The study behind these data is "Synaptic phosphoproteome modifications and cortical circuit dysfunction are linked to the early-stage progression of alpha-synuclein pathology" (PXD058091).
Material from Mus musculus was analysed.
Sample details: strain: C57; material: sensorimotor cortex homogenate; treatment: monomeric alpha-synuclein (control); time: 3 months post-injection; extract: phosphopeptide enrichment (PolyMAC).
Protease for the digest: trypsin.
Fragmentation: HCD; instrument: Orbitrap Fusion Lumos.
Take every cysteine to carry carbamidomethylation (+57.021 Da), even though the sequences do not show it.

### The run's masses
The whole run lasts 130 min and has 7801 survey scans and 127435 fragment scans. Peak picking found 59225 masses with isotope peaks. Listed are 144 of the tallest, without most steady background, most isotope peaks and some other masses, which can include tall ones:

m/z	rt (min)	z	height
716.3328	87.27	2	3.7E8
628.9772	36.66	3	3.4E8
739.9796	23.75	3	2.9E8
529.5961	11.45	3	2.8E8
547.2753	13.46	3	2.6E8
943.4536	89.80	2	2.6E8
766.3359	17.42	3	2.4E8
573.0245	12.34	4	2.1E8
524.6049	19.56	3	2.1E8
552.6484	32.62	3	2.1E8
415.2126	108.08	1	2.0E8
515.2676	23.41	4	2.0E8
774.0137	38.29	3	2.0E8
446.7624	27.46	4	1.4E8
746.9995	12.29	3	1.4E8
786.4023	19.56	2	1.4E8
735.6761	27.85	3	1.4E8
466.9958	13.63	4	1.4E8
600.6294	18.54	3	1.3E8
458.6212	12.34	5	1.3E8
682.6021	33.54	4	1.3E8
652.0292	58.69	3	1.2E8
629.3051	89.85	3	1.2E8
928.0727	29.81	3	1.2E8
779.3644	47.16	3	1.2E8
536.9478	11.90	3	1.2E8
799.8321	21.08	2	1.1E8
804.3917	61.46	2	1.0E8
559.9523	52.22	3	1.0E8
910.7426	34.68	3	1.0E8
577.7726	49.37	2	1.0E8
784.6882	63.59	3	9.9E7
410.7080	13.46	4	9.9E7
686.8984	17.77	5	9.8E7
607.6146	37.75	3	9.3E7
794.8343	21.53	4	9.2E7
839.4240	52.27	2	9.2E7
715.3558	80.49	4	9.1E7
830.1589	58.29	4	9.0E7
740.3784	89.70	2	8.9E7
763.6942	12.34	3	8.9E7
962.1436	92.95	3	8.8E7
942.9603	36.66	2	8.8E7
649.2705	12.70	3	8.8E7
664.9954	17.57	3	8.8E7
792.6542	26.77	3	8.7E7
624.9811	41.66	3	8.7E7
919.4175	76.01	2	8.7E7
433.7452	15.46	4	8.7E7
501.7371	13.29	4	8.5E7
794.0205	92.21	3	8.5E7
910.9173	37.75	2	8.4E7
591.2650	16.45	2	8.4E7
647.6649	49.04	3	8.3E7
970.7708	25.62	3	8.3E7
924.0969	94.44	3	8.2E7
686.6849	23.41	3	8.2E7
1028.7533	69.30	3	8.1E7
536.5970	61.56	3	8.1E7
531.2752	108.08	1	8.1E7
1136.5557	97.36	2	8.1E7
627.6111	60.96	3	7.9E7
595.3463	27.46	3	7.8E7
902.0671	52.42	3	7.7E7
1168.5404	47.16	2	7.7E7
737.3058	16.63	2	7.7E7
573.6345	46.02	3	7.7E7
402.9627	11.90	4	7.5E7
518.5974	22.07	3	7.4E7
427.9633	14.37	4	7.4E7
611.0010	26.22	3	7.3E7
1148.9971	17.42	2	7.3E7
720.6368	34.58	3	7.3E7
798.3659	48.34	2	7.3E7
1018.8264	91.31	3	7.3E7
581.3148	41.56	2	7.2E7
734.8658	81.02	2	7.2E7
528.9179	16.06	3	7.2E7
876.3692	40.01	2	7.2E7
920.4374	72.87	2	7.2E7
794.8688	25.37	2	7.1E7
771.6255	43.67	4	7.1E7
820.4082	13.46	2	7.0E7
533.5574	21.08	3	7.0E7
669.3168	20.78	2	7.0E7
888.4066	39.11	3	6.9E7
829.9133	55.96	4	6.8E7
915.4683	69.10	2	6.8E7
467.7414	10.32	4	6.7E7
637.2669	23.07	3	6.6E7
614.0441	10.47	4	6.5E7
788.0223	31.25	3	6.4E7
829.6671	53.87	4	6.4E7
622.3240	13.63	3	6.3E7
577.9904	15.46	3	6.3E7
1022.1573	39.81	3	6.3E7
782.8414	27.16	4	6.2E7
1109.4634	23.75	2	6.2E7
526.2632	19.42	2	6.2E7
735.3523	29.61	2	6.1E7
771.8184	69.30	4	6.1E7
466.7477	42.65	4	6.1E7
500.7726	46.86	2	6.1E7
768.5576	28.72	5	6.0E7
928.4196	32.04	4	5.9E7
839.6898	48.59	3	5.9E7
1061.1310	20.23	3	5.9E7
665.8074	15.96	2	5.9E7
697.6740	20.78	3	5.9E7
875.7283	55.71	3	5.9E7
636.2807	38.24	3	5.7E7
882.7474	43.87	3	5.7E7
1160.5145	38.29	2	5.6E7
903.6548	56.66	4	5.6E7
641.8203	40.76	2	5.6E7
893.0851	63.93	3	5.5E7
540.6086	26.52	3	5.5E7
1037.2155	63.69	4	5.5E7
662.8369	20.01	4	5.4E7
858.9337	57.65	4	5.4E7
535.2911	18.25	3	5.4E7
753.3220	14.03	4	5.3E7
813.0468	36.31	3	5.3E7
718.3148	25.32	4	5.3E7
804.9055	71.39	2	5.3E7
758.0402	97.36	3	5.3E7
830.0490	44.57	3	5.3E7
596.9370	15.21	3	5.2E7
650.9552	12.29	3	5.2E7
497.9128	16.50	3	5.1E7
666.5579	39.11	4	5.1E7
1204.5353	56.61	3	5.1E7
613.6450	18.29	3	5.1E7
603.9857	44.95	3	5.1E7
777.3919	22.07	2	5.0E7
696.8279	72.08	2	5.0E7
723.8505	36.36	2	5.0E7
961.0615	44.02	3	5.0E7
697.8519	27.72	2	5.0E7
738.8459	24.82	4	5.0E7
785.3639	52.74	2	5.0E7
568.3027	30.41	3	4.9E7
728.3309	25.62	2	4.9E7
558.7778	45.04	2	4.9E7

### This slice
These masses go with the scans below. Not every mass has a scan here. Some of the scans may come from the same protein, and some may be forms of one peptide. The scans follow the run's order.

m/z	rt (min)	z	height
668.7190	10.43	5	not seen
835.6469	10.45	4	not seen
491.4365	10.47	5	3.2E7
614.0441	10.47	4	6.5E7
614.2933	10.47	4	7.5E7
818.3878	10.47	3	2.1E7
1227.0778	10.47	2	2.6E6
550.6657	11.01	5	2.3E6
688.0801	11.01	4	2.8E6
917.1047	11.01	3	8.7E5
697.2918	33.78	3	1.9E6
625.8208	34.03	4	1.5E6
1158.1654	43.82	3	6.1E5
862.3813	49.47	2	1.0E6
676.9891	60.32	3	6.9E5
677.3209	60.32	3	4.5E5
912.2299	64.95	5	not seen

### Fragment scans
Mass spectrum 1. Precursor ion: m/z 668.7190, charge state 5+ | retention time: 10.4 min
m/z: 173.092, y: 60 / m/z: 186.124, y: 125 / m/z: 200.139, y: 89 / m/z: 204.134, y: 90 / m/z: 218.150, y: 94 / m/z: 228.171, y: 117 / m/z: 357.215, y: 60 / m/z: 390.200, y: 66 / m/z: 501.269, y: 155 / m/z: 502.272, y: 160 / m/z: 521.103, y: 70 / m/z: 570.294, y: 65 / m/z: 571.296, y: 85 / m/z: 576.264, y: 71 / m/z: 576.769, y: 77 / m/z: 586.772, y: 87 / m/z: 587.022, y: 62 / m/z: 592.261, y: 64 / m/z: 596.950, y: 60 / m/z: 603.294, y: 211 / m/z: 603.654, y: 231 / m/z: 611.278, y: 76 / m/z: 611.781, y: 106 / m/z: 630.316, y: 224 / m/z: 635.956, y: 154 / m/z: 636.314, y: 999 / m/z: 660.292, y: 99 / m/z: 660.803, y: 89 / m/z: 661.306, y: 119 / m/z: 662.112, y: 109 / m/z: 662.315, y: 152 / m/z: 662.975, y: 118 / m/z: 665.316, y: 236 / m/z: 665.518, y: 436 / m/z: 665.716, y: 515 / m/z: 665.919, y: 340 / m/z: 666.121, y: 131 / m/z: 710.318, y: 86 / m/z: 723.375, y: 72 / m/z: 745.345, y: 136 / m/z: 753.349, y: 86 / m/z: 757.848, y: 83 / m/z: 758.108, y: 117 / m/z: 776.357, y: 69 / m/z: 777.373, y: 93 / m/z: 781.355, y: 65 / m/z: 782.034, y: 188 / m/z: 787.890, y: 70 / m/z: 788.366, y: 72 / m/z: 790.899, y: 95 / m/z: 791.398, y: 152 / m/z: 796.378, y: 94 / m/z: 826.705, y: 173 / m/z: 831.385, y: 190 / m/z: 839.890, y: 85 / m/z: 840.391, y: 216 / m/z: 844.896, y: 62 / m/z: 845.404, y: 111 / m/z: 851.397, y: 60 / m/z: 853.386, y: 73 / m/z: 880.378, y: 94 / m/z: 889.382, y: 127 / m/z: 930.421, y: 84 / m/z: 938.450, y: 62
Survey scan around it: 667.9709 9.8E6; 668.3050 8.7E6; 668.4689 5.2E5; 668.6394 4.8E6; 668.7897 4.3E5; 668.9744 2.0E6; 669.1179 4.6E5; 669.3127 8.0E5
Likeliest peptide: QGKPEEEAKPDEQGQDEGKPEKQGKSDGEGK, uncertain
Source protein: Transcription elongation factor A protein-like 3 (Tceal3, Q8R0A5), if the peptide is right
Labelled peaks: y2 204.134; y4 390.200; y6 592.261; y8 777.373; y12++ 630.316; y16++ 844.896; y2-H2O 186.124; b8-H2O 851.397; b12-H2O++ 660.803; b12-NH3++ 661.306; b14-H2O++ 753.349; precursor-NH3^5 665.316; precursor-NH3^5 13C 665.518; precursor-NH3^5 13C2 665.716; precursor-NH3^5 13C3 665.919; y16++ 13C 845.404

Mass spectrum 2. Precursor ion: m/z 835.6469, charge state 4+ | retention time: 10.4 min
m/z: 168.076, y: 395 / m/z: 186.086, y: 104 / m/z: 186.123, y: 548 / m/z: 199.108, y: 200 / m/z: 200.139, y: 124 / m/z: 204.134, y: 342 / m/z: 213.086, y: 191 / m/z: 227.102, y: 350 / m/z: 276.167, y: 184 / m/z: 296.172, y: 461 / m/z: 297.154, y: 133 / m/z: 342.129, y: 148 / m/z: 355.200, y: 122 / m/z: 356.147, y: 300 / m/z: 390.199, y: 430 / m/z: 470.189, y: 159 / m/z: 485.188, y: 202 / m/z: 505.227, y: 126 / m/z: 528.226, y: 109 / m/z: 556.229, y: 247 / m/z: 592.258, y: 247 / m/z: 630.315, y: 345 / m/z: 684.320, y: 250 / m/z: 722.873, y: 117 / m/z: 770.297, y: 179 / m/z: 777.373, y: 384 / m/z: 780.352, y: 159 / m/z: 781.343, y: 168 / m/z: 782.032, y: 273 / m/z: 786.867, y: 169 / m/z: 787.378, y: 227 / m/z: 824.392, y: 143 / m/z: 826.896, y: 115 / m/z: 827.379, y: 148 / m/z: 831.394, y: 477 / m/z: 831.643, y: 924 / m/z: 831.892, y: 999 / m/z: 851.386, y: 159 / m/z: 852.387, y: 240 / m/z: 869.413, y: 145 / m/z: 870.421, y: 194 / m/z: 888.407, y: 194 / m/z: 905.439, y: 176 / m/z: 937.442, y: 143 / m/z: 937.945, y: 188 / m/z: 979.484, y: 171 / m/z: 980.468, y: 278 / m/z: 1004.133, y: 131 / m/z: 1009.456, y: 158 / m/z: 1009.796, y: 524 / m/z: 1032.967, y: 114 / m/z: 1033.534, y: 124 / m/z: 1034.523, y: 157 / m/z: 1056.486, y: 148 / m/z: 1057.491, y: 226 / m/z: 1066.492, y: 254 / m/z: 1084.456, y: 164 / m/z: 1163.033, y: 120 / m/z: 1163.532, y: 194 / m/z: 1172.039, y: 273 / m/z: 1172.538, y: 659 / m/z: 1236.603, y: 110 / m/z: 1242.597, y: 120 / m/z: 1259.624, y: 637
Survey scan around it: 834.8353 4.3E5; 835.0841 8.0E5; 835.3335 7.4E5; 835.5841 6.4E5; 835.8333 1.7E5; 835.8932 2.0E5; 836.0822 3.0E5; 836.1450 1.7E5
Likeliest peptide: QGKPEEEAKPDEQGQDEGKPEKQGKSDGEGK, probable
Source protein: Transcription elongation factor A protein-like 3 (Tceal3, Q8R0A5)
Labelled peaks: y2 204.134; y4 390.199; y5 505.227; y6 592.258; y8 777.373; y9 905.439; y10 1033.534; y12 1259.624; y12++ 630.315; y14++ 722.873; y18++ 937.442; y22++ 1172.039; y23+++ 824.392; y28+++ 1009.456; b2 186.086; y2-H2O 186.123; y9-NH3 888.407; y12-NH3 1242.597; y20-NH3++ 1057.491; y22-H2O++ 1163.033; y22-NH3++ 1163.532; b2-H2O 168.076; b3-H2O 296.172; b3-NH3 297.154; b7-H2O 780.352; b7-NH3 781.343; b8-H2O 851.386; b9-H2O 979.484; b9-NH3 980.468; precursor-NH3++++ 831.394; int(PE-CO) 199.108; int(AK) 200.139; int(PD) 213.086; int(PE) 227.102; int(PDE) 342.129; int(KPE) 355.200; int(PEE) 356.147; int(PDEQ) 470.189; int(PEEE) 485.188; int(PEEEA) 556.229; int(PEEEAK) 684.320; precursor-NH3++++ 13C 831.643; precursor-NH3++++ 13C2 831.892; y18++ 13C 937.945; y28+++ 13C 1009.796; y22++ 13C 1172.538

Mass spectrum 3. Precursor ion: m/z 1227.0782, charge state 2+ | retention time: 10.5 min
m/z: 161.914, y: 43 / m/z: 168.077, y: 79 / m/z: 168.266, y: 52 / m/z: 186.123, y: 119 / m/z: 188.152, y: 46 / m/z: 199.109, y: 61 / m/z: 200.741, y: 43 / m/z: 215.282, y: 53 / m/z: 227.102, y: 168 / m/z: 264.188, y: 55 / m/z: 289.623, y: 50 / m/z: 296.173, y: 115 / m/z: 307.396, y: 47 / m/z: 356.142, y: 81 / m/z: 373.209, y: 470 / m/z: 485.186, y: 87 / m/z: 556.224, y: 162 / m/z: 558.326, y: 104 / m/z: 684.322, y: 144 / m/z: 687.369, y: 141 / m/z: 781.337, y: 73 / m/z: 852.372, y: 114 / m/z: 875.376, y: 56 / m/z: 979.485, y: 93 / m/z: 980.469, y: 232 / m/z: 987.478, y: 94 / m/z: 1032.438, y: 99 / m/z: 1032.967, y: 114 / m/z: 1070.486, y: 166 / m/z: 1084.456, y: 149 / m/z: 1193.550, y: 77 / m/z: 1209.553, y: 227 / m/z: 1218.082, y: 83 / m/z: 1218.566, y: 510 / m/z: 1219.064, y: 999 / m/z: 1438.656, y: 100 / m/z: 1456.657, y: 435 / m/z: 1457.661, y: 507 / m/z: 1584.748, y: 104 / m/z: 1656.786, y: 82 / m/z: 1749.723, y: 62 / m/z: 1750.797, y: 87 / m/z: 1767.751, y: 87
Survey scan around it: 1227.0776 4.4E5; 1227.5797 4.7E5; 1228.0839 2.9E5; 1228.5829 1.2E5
Likeliest peptide: QGKPEEEAKPDEQGQDEGKPEK, probable
Source protein: Transcription elongation factor A protein-like 3 (Tceal3, Q8R0A5)
Labelled peaks: y3 373.209; y5 558.326; y6 687.369; y9 987.478; y13 1456.657; y14 1584.748; y19++ 1070.486; y13-H2O 1438.656; b2-H2O 168.077; b3-H2O 296.173; b7-NH3 781.337; b8-NH3 852.372; b9-H2O 979.485; b9-NH3 980.469; b16-NH3++ 875.376; precursor-H2O++ 1218.082; precursor-NH3++ 1218.566; int(GK) 186.123; int(PE-CO) 199.109; int(PE) 227.102; int(PEEE) 485.186; int(PEEEA) 556.224; int(PEEEAK) 684.322; precursor-NH3++ 13C 1219.064; y13 13C 1457.661

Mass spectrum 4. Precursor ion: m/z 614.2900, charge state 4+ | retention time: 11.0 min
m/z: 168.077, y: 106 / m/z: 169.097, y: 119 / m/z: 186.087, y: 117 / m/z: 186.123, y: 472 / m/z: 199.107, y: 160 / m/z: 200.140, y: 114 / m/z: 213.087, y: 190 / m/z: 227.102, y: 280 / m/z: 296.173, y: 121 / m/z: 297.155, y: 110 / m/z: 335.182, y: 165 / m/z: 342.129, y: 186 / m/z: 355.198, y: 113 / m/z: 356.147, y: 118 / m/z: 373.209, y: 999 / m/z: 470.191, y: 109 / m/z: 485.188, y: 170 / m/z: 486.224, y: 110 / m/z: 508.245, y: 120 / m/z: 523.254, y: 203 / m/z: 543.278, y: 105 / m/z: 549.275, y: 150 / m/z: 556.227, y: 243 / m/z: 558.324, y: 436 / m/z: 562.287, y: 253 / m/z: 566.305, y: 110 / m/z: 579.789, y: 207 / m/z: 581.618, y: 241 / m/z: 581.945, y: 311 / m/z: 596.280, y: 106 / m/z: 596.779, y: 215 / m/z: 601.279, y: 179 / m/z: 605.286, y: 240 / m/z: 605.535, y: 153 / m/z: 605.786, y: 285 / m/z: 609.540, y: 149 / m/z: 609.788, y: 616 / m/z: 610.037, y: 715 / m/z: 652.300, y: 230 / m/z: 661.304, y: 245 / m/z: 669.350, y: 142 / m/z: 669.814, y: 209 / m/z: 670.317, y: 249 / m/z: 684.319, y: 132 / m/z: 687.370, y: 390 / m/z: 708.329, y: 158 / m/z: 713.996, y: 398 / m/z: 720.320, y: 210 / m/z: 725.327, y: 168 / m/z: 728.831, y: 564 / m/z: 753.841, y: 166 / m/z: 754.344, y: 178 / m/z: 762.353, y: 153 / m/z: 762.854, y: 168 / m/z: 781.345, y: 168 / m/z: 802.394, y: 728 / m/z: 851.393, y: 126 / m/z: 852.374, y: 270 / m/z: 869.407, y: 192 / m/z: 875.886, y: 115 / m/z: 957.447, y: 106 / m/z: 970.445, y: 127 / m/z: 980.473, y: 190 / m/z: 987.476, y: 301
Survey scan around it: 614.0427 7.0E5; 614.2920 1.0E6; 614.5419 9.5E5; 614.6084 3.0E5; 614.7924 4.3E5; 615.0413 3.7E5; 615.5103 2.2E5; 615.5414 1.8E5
Likeliest peptide: QGKPEEEAKPDEQGQDEGKPEK at M+1, probable
Source protein: Transcription elongation factor A protein-like 3 (Tceal3, Q8R0A5)
Labelled peaks: y3 373.209; y5 558.324; y6 687.370; y7 802.394; y9 987.476; y13++ 728.831; y13+++ 486.224; y17++ 957.447; y19+++ 713.996; b2 186.087; b8 869.407; b11++ 605.286; b12++ 669.814; b14++ 762.353; y3-H2O 355.198; y6-H2O++ 335.182; y9-NH3 970.445; y13-NH3++ 720.320; b2-H2O 168.077; b3-H2O 296.173; b3-NH3 297.155; b5-NH3 523.254; b6-NH3 652.300; b7-NH3 781.345; b8-H2O 851.393; b8-NH3 852.374; b9-NH3 980.473; b11-H2O++ 596.280; b11-NH3++ 596.779; b12-NH3++ 661.304; b13-NH3++ 725.327; b14-NH3++ 753.841; precursor-H2O++++ 609.540; precursor-NH3++++ 609.788; int(GK) 186.123; int(PE-CO) 199.107; int(AK) 200.140; int(PD) 213.087; int(PE) 227.102; int(PDE) 342.129; int(PEE) 356.147; int(PDEQ) 470.191; int(PEEE) 485.188; int(PEEEA) 556.227; int(PEEEAK) 684.319; b11++ 13C 605.786; precursor-NH3++++ 13C 610.037; b12++ 13C 670.317; b14-NH3++ 13C 754.344; b14++ 13C 762.854

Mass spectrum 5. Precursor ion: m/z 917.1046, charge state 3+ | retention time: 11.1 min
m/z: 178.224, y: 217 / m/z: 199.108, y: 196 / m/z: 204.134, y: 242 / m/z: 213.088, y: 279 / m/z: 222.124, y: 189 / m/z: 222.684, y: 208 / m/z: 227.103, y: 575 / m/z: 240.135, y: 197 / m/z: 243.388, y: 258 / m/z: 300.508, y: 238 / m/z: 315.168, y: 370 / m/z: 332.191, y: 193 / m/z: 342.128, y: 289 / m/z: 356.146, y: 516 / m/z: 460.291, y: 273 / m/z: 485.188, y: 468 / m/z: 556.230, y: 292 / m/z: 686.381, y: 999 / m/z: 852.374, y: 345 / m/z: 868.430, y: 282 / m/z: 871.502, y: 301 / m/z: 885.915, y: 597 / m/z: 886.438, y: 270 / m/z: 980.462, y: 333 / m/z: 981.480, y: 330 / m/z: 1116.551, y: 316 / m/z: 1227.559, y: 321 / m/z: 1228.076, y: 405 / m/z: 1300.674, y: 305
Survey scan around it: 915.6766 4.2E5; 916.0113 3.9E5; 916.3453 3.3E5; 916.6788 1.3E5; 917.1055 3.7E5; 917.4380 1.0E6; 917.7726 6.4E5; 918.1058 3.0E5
Likeliest peptide: [Gln->pyro-Glu]-QGKPEEEAKPDEQGQDEGKPEKQGK, probable
Source protein: Transcription elongation factor A protein-like 3 (Tceal3, Q8R0A5)
Labelled peaks: y2 204.134; y3 332.191; y4 460.291; y6 686.381; y8 871.502; y12 1300.674; b8 852.374; b9 980.462; y3-NH3 315.168; int(PDE) 342.128; int(PEE) 356.146; int(PEEE) 485.188

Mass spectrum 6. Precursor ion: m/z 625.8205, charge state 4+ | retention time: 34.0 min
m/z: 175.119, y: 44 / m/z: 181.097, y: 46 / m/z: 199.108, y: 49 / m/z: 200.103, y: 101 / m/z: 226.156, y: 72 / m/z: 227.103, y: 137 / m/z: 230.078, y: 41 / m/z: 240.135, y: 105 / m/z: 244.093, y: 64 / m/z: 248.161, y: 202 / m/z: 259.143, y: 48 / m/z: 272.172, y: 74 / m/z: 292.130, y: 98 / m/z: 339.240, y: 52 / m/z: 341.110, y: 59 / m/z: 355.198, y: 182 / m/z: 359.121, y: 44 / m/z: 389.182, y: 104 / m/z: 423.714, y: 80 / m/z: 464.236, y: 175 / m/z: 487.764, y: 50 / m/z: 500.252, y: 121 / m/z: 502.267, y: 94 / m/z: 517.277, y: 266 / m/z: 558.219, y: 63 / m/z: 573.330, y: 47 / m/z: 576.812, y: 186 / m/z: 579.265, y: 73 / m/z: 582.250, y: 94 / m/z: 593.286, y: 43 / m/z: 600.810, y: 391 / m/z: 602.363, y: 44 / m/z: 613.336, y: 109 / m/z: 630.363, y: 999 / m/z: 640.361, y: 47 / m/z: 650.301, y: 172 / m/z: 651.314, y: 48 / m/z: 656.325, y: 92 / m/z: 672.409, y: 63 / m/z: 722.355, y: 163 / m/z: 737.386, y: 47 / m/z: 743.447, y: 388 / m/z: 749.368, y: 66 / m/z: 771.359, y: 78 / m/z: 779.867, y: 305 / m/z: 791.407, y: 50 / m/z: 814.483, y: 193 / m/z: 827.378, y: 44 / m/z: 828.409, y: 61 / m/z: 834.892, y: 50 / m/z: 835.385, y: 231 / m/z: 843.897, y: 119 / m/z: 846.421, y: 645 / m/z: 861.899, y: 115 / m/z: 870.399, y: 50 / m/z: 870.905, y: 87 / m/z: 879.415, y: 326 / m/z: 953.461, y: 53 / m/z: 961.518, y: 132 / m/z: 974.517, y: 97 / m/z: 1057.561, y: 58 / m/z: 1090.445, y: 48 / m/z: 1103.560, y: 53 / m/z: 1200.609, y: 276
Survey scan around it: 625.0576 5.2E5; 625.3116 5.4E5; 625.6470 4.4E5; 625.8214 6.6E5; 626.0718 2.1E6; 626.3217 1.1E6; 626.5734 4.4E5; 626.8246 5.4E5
Likeliest peptide: KPYQLIAQDNEPEKPVADSETK, secure
Source protein: Excitatory amino acid transporter 1 (Slc1a3, P56564)
Labelled peaks: y2 248.161; y4 464.236; y5 579.265; y6 650.301; y7 749.368; y8 846.421; y8++ 423.714; y9 974.517; y9++ 487.764; y10 1103.560; y11 1200.609; y11++ 600.810; y13++ 722.355; y14++ 779.867; y15++ 843.897; y16++ 879.415; b2 226.156; b4 517.277; b4++ 259.143; b5 630.363; b6 743.447; b7 814.483; b9 1057.561; y8-H2O 828.409; y12-H2O++ 656.325; y14-NH3++ 771.359; y15-H2O++ 834.892; y15-NH3++ 835.385; y16-NH3++ 870.905; b4-NH3 500.252; b5-NH3 613.336; a5 602.363; int(EP-CO) 199.108; int(AQ) 200.103; int(EP) 227.103; int(DN) 230.078; int(QD) 244.093; int(YQ) 292.130; int(DNE-H2O) 341.110; int(PEK) 355.198; int(DNE) 359.121; int(PYQ) 389.182; int(PYQL) 502.267

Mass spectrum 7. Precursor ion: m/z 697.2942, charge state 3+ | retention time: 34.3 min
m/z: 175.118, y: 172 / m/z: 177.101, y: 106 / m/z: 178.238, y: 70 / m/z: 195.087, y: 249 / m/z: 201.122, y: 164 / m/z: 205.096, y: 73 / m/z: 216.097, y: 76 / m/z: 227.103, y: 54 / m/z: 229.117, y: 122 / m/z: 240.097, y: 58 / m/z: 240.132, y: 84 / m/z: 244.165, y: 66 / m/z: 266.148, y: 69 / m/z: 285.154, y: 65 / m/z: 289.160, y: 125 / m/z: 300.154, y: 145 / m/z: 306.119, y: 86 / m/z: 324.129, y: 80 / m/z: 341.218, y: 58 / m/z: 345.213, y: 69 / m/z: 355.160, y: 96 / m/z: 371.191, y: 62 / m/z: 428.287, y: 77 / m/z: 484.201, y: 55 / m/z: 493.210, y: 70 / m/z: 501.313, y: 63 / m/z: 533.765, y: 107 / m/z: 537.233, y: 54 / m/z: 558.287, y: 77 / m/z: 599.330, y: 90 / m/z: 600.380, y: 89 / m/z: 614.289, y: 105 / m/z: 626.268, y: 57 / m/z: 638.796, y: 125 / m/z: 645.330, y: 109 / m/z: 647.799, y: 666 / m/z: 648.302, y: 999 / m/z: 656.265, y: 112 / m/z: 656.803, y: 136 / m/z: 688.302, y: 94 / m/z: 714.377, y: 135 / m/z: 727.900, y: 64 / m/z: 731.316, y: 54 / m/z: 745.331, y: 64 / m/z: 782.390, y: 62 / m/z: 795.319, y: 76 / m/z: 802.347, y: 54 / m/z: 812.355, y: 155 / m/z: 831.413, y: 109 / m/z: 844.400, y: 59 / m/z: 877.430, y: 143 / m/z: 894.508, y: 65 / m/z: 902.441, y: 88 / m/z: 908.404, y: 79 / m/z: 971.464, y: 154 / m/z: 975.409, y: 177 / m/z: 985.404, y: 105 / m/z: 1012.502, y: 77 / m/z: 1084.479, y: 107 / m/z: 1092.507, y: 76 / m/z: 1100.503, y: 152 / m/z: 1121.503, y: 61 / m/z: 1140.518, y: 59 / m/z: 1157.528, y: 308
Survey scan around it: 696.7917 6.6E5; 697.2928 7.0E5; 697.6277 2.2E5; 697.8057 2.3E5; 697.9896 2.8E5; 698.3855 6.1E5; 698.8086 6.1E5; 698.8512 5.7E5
Likeliest peptide: NRDVEMGNS[Phospho]VIEENEM[Oxidation]K, probable
Source protein: Excitatory amino acid transporter 1 (Slc1a3, P56564)
Labelled peaks: y4 537.233; y6 795.319; y7 908.404; b5 614.289; b6 745.331; b7 802.347; y6-CH4SO 731.316; y7-CH4SO 844.400; b9-H3PO4++ 493.210; b10-H3PO4 1084.479

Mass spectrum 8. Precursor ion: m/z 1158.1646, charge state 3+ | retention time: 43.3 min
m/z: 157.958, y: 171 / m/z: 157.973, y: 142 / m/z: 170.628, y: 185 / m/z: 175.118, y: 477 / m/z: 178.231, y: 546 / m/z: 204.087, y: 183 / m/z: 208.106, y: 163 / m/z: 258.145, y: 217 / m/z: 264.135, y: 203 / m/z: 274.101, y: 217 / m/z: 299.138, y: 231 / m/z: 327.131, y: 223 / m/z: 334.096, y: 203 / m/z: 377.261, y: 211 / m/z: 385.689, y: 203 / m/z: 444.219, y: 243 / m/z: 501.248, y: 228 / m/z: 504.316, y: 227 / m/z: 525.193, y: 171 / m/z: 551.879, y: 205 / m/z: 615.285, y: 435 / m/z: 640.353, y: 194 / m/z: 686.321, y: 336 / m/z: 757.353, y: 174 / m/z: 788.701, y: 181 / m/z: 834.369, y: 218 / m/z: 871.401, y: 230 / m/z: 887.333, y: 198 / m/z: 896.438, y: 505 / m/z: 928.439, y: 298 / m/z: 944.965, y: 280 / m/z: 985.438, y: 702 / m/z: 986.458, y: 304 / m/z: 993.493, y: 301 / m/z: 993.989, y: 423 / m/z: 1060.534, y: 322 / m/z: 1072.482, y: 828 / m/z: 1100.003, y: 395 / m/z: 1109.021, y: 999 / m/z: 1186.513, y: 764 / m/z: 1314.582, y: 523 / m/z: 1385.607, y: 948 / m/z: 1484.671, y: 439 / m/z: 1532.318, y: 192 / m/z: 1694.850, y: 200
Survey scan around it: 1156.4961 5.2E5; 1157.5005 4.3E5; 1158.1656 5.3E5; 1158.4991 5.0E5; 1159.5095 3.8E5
Likeliest peptide: YYSEGESAGGGSSSS[Phospho]PPPPLVAQNSGGGGAAGGGPGDR at M+1, uncertain; alternatively YYSEGESAGGGS[Phospho]SSSPPPPLVAQNSGGGGAAGGGPGDR at M+1, outside chance; alternatively YYSEGESAGGGSS[Phospho]SSPPPPLVAQNSGGGGAAGGGPGDR at M+1, outside chance; alternatively YYSEGESAGGGSSS[Phospho]SPPPPLVAQNSGGGGAAGGGPGDR at M+1, outside chance
Source protein: DDHD domain containing 1 (Ddhd1, F8WIJ5)
Labelled peaks (best match): y1 175.118; y4 444.219; y5 501.248; y7 615.285; y8 686.321; y9 757.353; y11 871.401; y12 928.439; y13 985.438; y14 1072.482; y15 1186.513; y16 1314.582; y17 1385.607; y18 1484.671; y20 1694.850; y21++ 896.438; y22++ 944.965; y23++ 993.493; b2 327.131; b8 887.333; b4-H2O 525.193; a2 299.138; int(SEG) 274.101; int(PPPLV) 504.316; y23++ 13C 993.989

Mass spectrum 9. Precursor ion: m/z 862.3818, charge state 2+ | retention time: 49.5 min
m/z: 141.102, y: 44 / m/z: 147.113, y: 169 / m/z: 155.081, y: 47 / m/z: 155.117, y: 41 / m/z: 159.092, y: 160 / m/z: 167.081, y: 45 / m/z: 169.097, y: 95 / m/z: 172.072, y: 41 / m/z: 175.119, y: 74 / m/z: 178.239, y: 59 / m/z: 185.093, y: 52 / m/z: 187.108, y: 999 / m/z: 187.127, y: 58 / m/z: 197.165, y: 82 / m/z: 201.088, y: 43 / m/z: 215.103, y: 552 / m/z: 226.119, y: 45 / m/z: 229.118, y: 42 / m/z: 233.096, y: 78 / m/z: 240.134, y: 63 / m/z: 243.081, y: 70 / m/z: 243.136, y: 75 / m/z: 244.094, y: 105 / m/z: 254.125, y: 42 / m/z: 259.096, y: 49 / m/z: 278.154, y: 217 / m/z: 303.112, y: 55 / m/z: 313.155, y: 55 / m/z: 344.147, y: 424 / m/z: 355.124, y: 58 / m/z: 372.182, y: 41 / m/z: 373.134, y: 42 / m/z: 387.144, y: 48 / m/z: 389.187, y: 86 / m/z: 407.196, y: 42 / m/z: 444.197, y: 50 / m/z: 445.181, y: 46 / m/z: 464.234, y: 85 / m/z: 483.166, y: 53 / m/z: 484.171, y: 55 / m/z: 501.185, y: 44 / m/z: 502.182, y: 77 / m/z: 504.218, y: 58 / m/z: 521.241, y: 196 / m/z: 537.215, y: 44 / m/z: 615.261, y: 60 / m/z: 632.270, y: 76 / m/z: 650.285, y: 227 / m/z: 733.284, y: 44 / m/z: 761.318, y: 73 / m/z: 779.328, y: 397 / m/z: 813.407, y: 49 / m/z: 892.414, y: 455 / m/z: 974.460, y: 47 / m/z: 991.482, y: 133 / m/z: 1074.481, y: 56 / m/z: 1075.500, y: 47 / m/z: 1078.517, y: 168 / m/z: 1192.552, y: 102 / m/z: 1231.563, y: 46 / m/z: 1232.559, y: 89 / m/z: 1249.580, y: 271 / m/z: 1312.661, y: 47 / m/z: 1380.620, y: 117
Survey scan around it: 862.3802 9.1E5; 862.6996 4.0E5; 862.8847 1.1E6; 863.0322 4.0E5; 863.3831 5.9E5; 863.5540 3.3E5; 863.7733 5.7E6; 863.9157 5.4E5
Likeliest peptide: DVEMGNSVIEENEMK, secure
Source protein: Excitatory amino acid transporter 1 (Slc1a3, P56564)
Labelled peaks: y1 147.113; y2 278.154; y3 407.196; y4 521.241; y5 650.285; y6 779.328; y7 892.414; y8 991.482; y9 1078.517; y10 1192.552; y11 1249.580; y12 1380.620; b2 215.103; b3 344.147; b7 733.284; b10 1074.481; y3-H2O 389.187; y4-NH3 504.218; y5-H2O 632.270; y6-H2O 761.318; y8-NH3 974.460; y11-H2O 1231.563; y11-NH3 1232.559; a2 187.108; int(GN) 172.072; int(VE) 229.118; int(IE) 243.136; int(EN) 244.094; int(MGN) 303.112; int(EEN-H2O) 355.124; int(EEN) 373.134; int(EENE) 502.182

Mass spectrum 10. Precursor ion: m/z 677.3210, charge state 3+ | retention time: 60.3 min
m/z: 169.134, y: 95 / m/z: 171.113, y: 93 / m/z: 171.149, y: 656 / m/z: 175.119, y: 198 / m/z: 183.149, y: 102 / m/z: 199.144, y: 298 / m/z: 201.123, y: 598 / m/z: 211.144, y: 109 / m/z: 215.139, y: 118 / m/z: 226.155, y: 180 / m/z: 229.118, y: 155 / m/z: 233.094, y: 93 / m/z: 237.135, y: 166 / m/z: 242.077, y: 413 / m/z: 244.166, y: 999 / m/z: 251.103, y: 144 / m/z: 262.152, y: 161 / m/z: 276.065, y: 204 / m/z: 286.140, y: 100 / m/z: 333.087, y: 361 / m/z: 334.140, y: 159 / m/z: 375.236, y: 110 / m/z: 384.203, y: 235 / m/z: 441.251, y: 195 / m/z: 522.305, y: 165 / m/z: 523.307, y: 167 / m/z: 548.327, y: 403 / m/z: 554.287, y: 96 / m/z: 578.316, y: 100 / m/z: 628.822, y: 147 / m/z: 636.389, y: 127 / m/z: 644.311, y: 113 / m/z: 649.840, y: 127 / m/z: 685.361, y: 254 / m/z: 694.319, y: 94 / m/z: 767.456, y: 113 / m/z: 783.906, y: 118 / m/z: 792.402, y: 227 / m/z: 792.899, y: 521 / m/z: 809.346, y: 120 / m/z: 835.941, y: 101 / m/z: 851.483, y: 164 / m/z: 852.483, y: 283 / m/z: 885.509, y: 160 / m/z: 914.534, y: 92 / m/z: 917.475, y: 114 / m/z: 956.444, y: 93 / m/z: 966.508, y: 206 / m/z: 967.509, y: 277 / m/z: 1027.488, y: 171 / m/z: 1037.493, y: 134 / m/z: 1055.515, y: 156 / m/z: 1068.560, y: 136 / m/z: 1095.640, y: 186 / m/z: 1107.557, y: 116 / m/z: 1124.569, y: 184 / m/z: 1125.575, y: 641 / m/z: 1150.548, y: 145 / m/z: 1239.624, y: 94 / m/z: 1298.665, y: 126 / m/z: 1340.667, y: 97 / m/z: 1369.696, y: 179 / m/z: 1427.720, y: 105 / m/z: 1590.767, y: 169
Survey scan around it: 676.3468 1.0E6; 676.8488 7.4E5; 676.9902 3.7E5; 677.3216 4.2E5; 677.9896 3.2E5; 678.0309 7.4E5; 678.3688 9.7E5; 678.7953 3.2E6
Likeliest peptide: DCGIPLSHLQ[Deamidated]VDGGMTSNK, uncertain; alternatively DCGIPLSHLQVDGGMTSNK at M+1, outside chance
Source protein: Glycerol kinase (Gk, Q64516), if the peptide is right
Labelled peaks (best match): y7 694.319; y8 809.346; y11 1150.548; y12++ 644.311; y15++ 792.899; b2 276.065; b3 333.087

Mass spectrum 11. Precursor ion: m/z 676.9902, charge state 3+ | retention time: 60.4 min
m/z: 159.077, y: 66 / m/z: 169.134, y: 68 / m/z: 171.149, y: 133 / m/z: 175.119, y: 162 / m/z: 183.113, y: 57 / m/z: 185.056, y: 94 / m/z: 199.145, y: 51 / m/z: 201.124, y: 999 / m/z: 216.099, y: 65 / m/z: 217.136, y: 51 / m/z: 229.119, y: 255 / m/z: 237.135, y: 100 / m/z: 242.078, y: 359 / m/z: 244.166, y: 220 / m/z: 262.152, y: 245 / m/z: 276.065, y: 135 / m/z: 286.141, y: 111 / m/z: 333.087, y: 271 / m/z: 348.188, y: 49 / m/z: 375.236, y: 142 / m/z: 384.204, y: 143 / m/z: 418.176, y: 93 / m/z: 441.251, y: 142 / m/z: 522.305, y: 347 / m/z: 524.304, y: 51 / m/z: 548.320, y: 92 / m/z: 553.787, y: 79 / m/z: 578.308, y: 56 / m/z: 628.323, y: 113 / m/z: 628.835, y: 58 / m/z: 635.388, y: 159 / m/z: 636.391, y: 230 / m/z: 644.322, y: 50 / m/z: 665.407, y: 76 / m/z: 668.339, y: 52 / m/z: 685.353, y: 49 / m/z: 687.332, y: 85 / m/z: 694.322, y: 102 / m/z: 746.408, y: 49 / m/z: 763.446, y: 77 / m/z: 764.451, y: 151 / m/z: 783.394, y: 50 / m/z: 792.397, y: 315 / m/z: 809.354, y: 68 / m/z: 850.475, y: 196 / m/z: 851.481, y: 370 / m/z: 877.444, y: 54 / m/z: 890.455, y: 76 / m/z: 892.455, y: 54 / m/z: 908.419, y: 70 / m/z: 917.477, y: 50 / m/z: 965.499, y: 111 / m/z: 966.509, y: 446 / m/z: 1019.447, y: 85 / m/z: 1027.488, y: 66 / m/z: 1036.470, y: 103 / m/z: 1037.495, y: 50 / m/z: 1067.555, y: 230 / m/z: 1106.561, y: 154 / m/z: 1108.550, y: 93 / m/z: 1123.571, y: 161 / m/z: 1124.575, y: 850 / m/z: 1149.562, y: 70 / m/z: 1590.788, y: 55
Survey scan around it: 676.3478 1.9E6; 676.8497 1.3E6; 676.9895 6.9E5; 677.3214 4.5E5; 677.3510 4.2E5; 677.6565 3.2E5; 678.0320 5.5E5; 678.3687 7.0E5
Likeliest peptide: DCGIPLSHLQVDGGMTSNK, secure
Source protein: Glycerol kinase (Gk, Q64516)
Labelled peaks: y3 348.188; y7 694.322; y8 809.354; y9 908.419; y10 1036.470; y11 1149.562; y13++ 687.332; y15++ 792.397; y17++ 877.444; b2 276.065; b3 333.087; y10-NH3 1019.447; y15-H2O++ 783.394
Probable co-eluting peptide: DLGTDSQIFISR (2+, m/z 676.35): y1 175.119; b2 229.119; y2 262.152; b3 286.141; y3 375.236; y4 522.305; y5 635.388; y6 763.446; y7 850.475; y10 1123.571

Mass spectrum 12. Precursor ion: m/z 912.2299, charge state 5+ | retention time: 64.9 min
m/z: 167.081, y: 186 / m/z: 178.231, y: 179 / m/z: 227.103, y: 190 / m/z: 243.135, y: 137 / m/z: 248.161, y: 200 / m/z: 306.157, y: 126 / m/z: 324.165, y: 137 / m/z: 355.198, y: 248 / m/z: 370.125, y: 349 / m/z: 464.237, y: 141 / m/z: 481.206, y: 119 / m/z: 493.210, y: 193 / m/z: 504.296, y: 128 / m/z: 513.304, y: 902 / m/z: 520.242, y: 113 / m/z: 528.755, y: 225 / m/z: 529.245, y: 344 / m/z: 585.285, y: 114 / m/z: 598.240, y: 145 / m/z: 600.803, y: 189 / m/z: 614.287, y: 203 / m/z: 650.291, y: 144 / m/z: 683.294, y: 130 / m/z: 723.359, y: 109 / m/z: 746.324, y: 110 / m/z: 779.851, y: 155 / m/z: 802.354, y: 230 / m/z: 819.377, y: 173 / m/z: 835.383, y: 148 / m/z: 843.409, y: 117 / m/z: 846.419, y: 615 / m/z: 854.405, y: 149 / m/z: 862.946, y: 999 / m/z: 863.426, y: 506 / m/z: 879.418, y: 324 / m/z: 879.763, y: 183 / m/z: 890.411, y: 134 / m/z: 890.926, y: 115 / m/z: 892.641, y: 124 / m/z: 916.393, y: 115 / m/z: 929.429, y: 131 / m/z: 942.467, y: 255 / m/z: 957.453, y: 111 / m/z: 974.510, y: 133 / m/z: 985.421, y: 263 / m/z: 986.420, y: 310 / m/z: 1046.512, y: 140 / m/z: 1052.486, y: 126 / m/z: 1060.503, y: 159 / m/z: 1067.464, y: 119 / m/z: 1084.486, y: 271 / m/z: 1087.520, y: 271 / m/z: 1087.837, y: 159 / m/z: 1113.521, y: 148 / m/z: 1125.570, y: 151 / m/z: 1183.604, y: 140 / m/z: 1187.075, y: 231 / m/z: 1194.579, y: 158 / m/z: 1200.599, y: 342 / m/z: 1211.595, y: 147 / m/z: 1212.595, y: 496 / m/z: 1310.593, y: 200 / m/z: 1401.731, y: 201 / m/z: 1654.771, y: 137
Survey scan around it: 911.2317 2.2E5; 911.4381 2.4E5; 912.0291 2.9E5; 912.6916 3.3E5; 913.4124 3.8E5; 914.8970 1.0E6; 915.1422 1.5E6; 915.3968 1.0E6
Likeliest peptide: NRDVEMGNS[Phospho]VIEENEMKKPYQLIAQDNEPEKPVADSETK at M+2, probable; alternatively NRDVEMGNSVIEENEMKKPY[Phospho]QLIAQDNEPEKPVADSETK at M+2, outside chance
Source protein: Excitatory amino acid transporter 1 (Slc1a3, P56564)
Labelled peaks (best match): y2 248.161; y4 464.237; y6 650.291; y8 846.419; y9 974.510; y11 1200.599; y11++ 600.803; y14++ 779.851; y14+++ 520.242; y16++ 879.418; y28+++ 1087.520; b5 614.287; b7 802.354; b8 916.393; y11-NH3 1183.604; y15-NH3++ 835.383; b9-H3PO4 985.421; b9-H3PO4++ 493.210; b10-H3PO4 1084.486; int(PEK) 355.198; b9-H3PO4 13C 986.420

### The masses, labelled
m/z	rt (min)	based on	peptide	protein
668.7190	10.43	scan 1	QGKPEEEAKPDEQGQDEGKPEKQGKSDGEGK (uncertain)	Tceal3, if the peptide is right
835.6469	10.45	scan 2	QGKPEEEAKPDEQGQDEGKPEKQGKSDGEGK	Tceal3
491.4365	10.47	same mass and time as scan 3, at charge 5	QGKPEEEAKPDEQGQDEGKPEK	Tceal3
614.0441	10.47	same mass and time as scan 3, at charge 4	QGKPEEEAKPDEQGQDEGKPEK	Tceal3
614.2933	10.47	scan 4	QGKPEEEAKPDEQGQDEGKPEK at M+1	Tceal3
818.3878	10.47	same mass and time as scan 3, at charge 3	QGKPEEEAKPDEQGQDEGKPEK	Tceal3
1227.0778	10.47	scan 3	QGKPEEEAKPDEQGQDEGKPEK	Tceal3
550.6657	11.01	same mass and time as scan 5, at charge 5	[Gln->pyro-Glu]-QGKPEEEAKPDEQGQDEGKPEKQGK	Tceal3
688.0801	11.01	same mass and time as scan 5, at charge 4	[Gln->pyro-Glu]-QGKPEEEAKPDEQGQDEGKPEKQGK	Tceal3
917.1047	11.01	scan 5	[Gln->pyro-Glu]-QGKPEEEAKPDEQGQDEGKPEKQGK	Tceal3
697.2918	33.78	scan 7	NRDVEMGNS[Phospho]VIEENEM[Oxidation]K	Slc1a3
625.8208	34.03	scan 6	KPYQLIAQDNEPEKPVADSETK	Slc1a3
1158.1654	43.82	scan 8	YYSEGESAGGGSSSS[Phospho]PPPPLVAQNSGGGGAAGGGPGDR at M+1 (site uncertain)	Ddhd1
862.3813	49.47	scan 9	DVEMGNSVIEENEMK	Slc1a3
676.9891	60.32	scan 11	DCGIPLSHLQVDGGMTSNK	Gk
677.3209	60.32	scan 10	DCGIPLSHLQ[Deamidated]VDGGMTSNK (uncertain)	Gk, if the peptide is right
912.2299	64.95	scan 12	NRDVEMGNS[Phospho]VIEENEMKKPYQLIAQDNEPEKPVADSETK at M+2 (site uncertain)	Slc1a3

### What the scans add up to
- Scans 2, 3, 4 and 5: 3 peptides of Transcription elongation factor A protein-like 3 (Tceal3, Q8R0A5). These scans cover residues 46-76 of its 200 residues. Scan 1 may belong here too.
- Scans 6, 7, 9 and 12: 4 peptides of Excitatory amino acid transporter 1 (Slc1a3, P56564). These scans cover residues 504-542 of its 543 residues.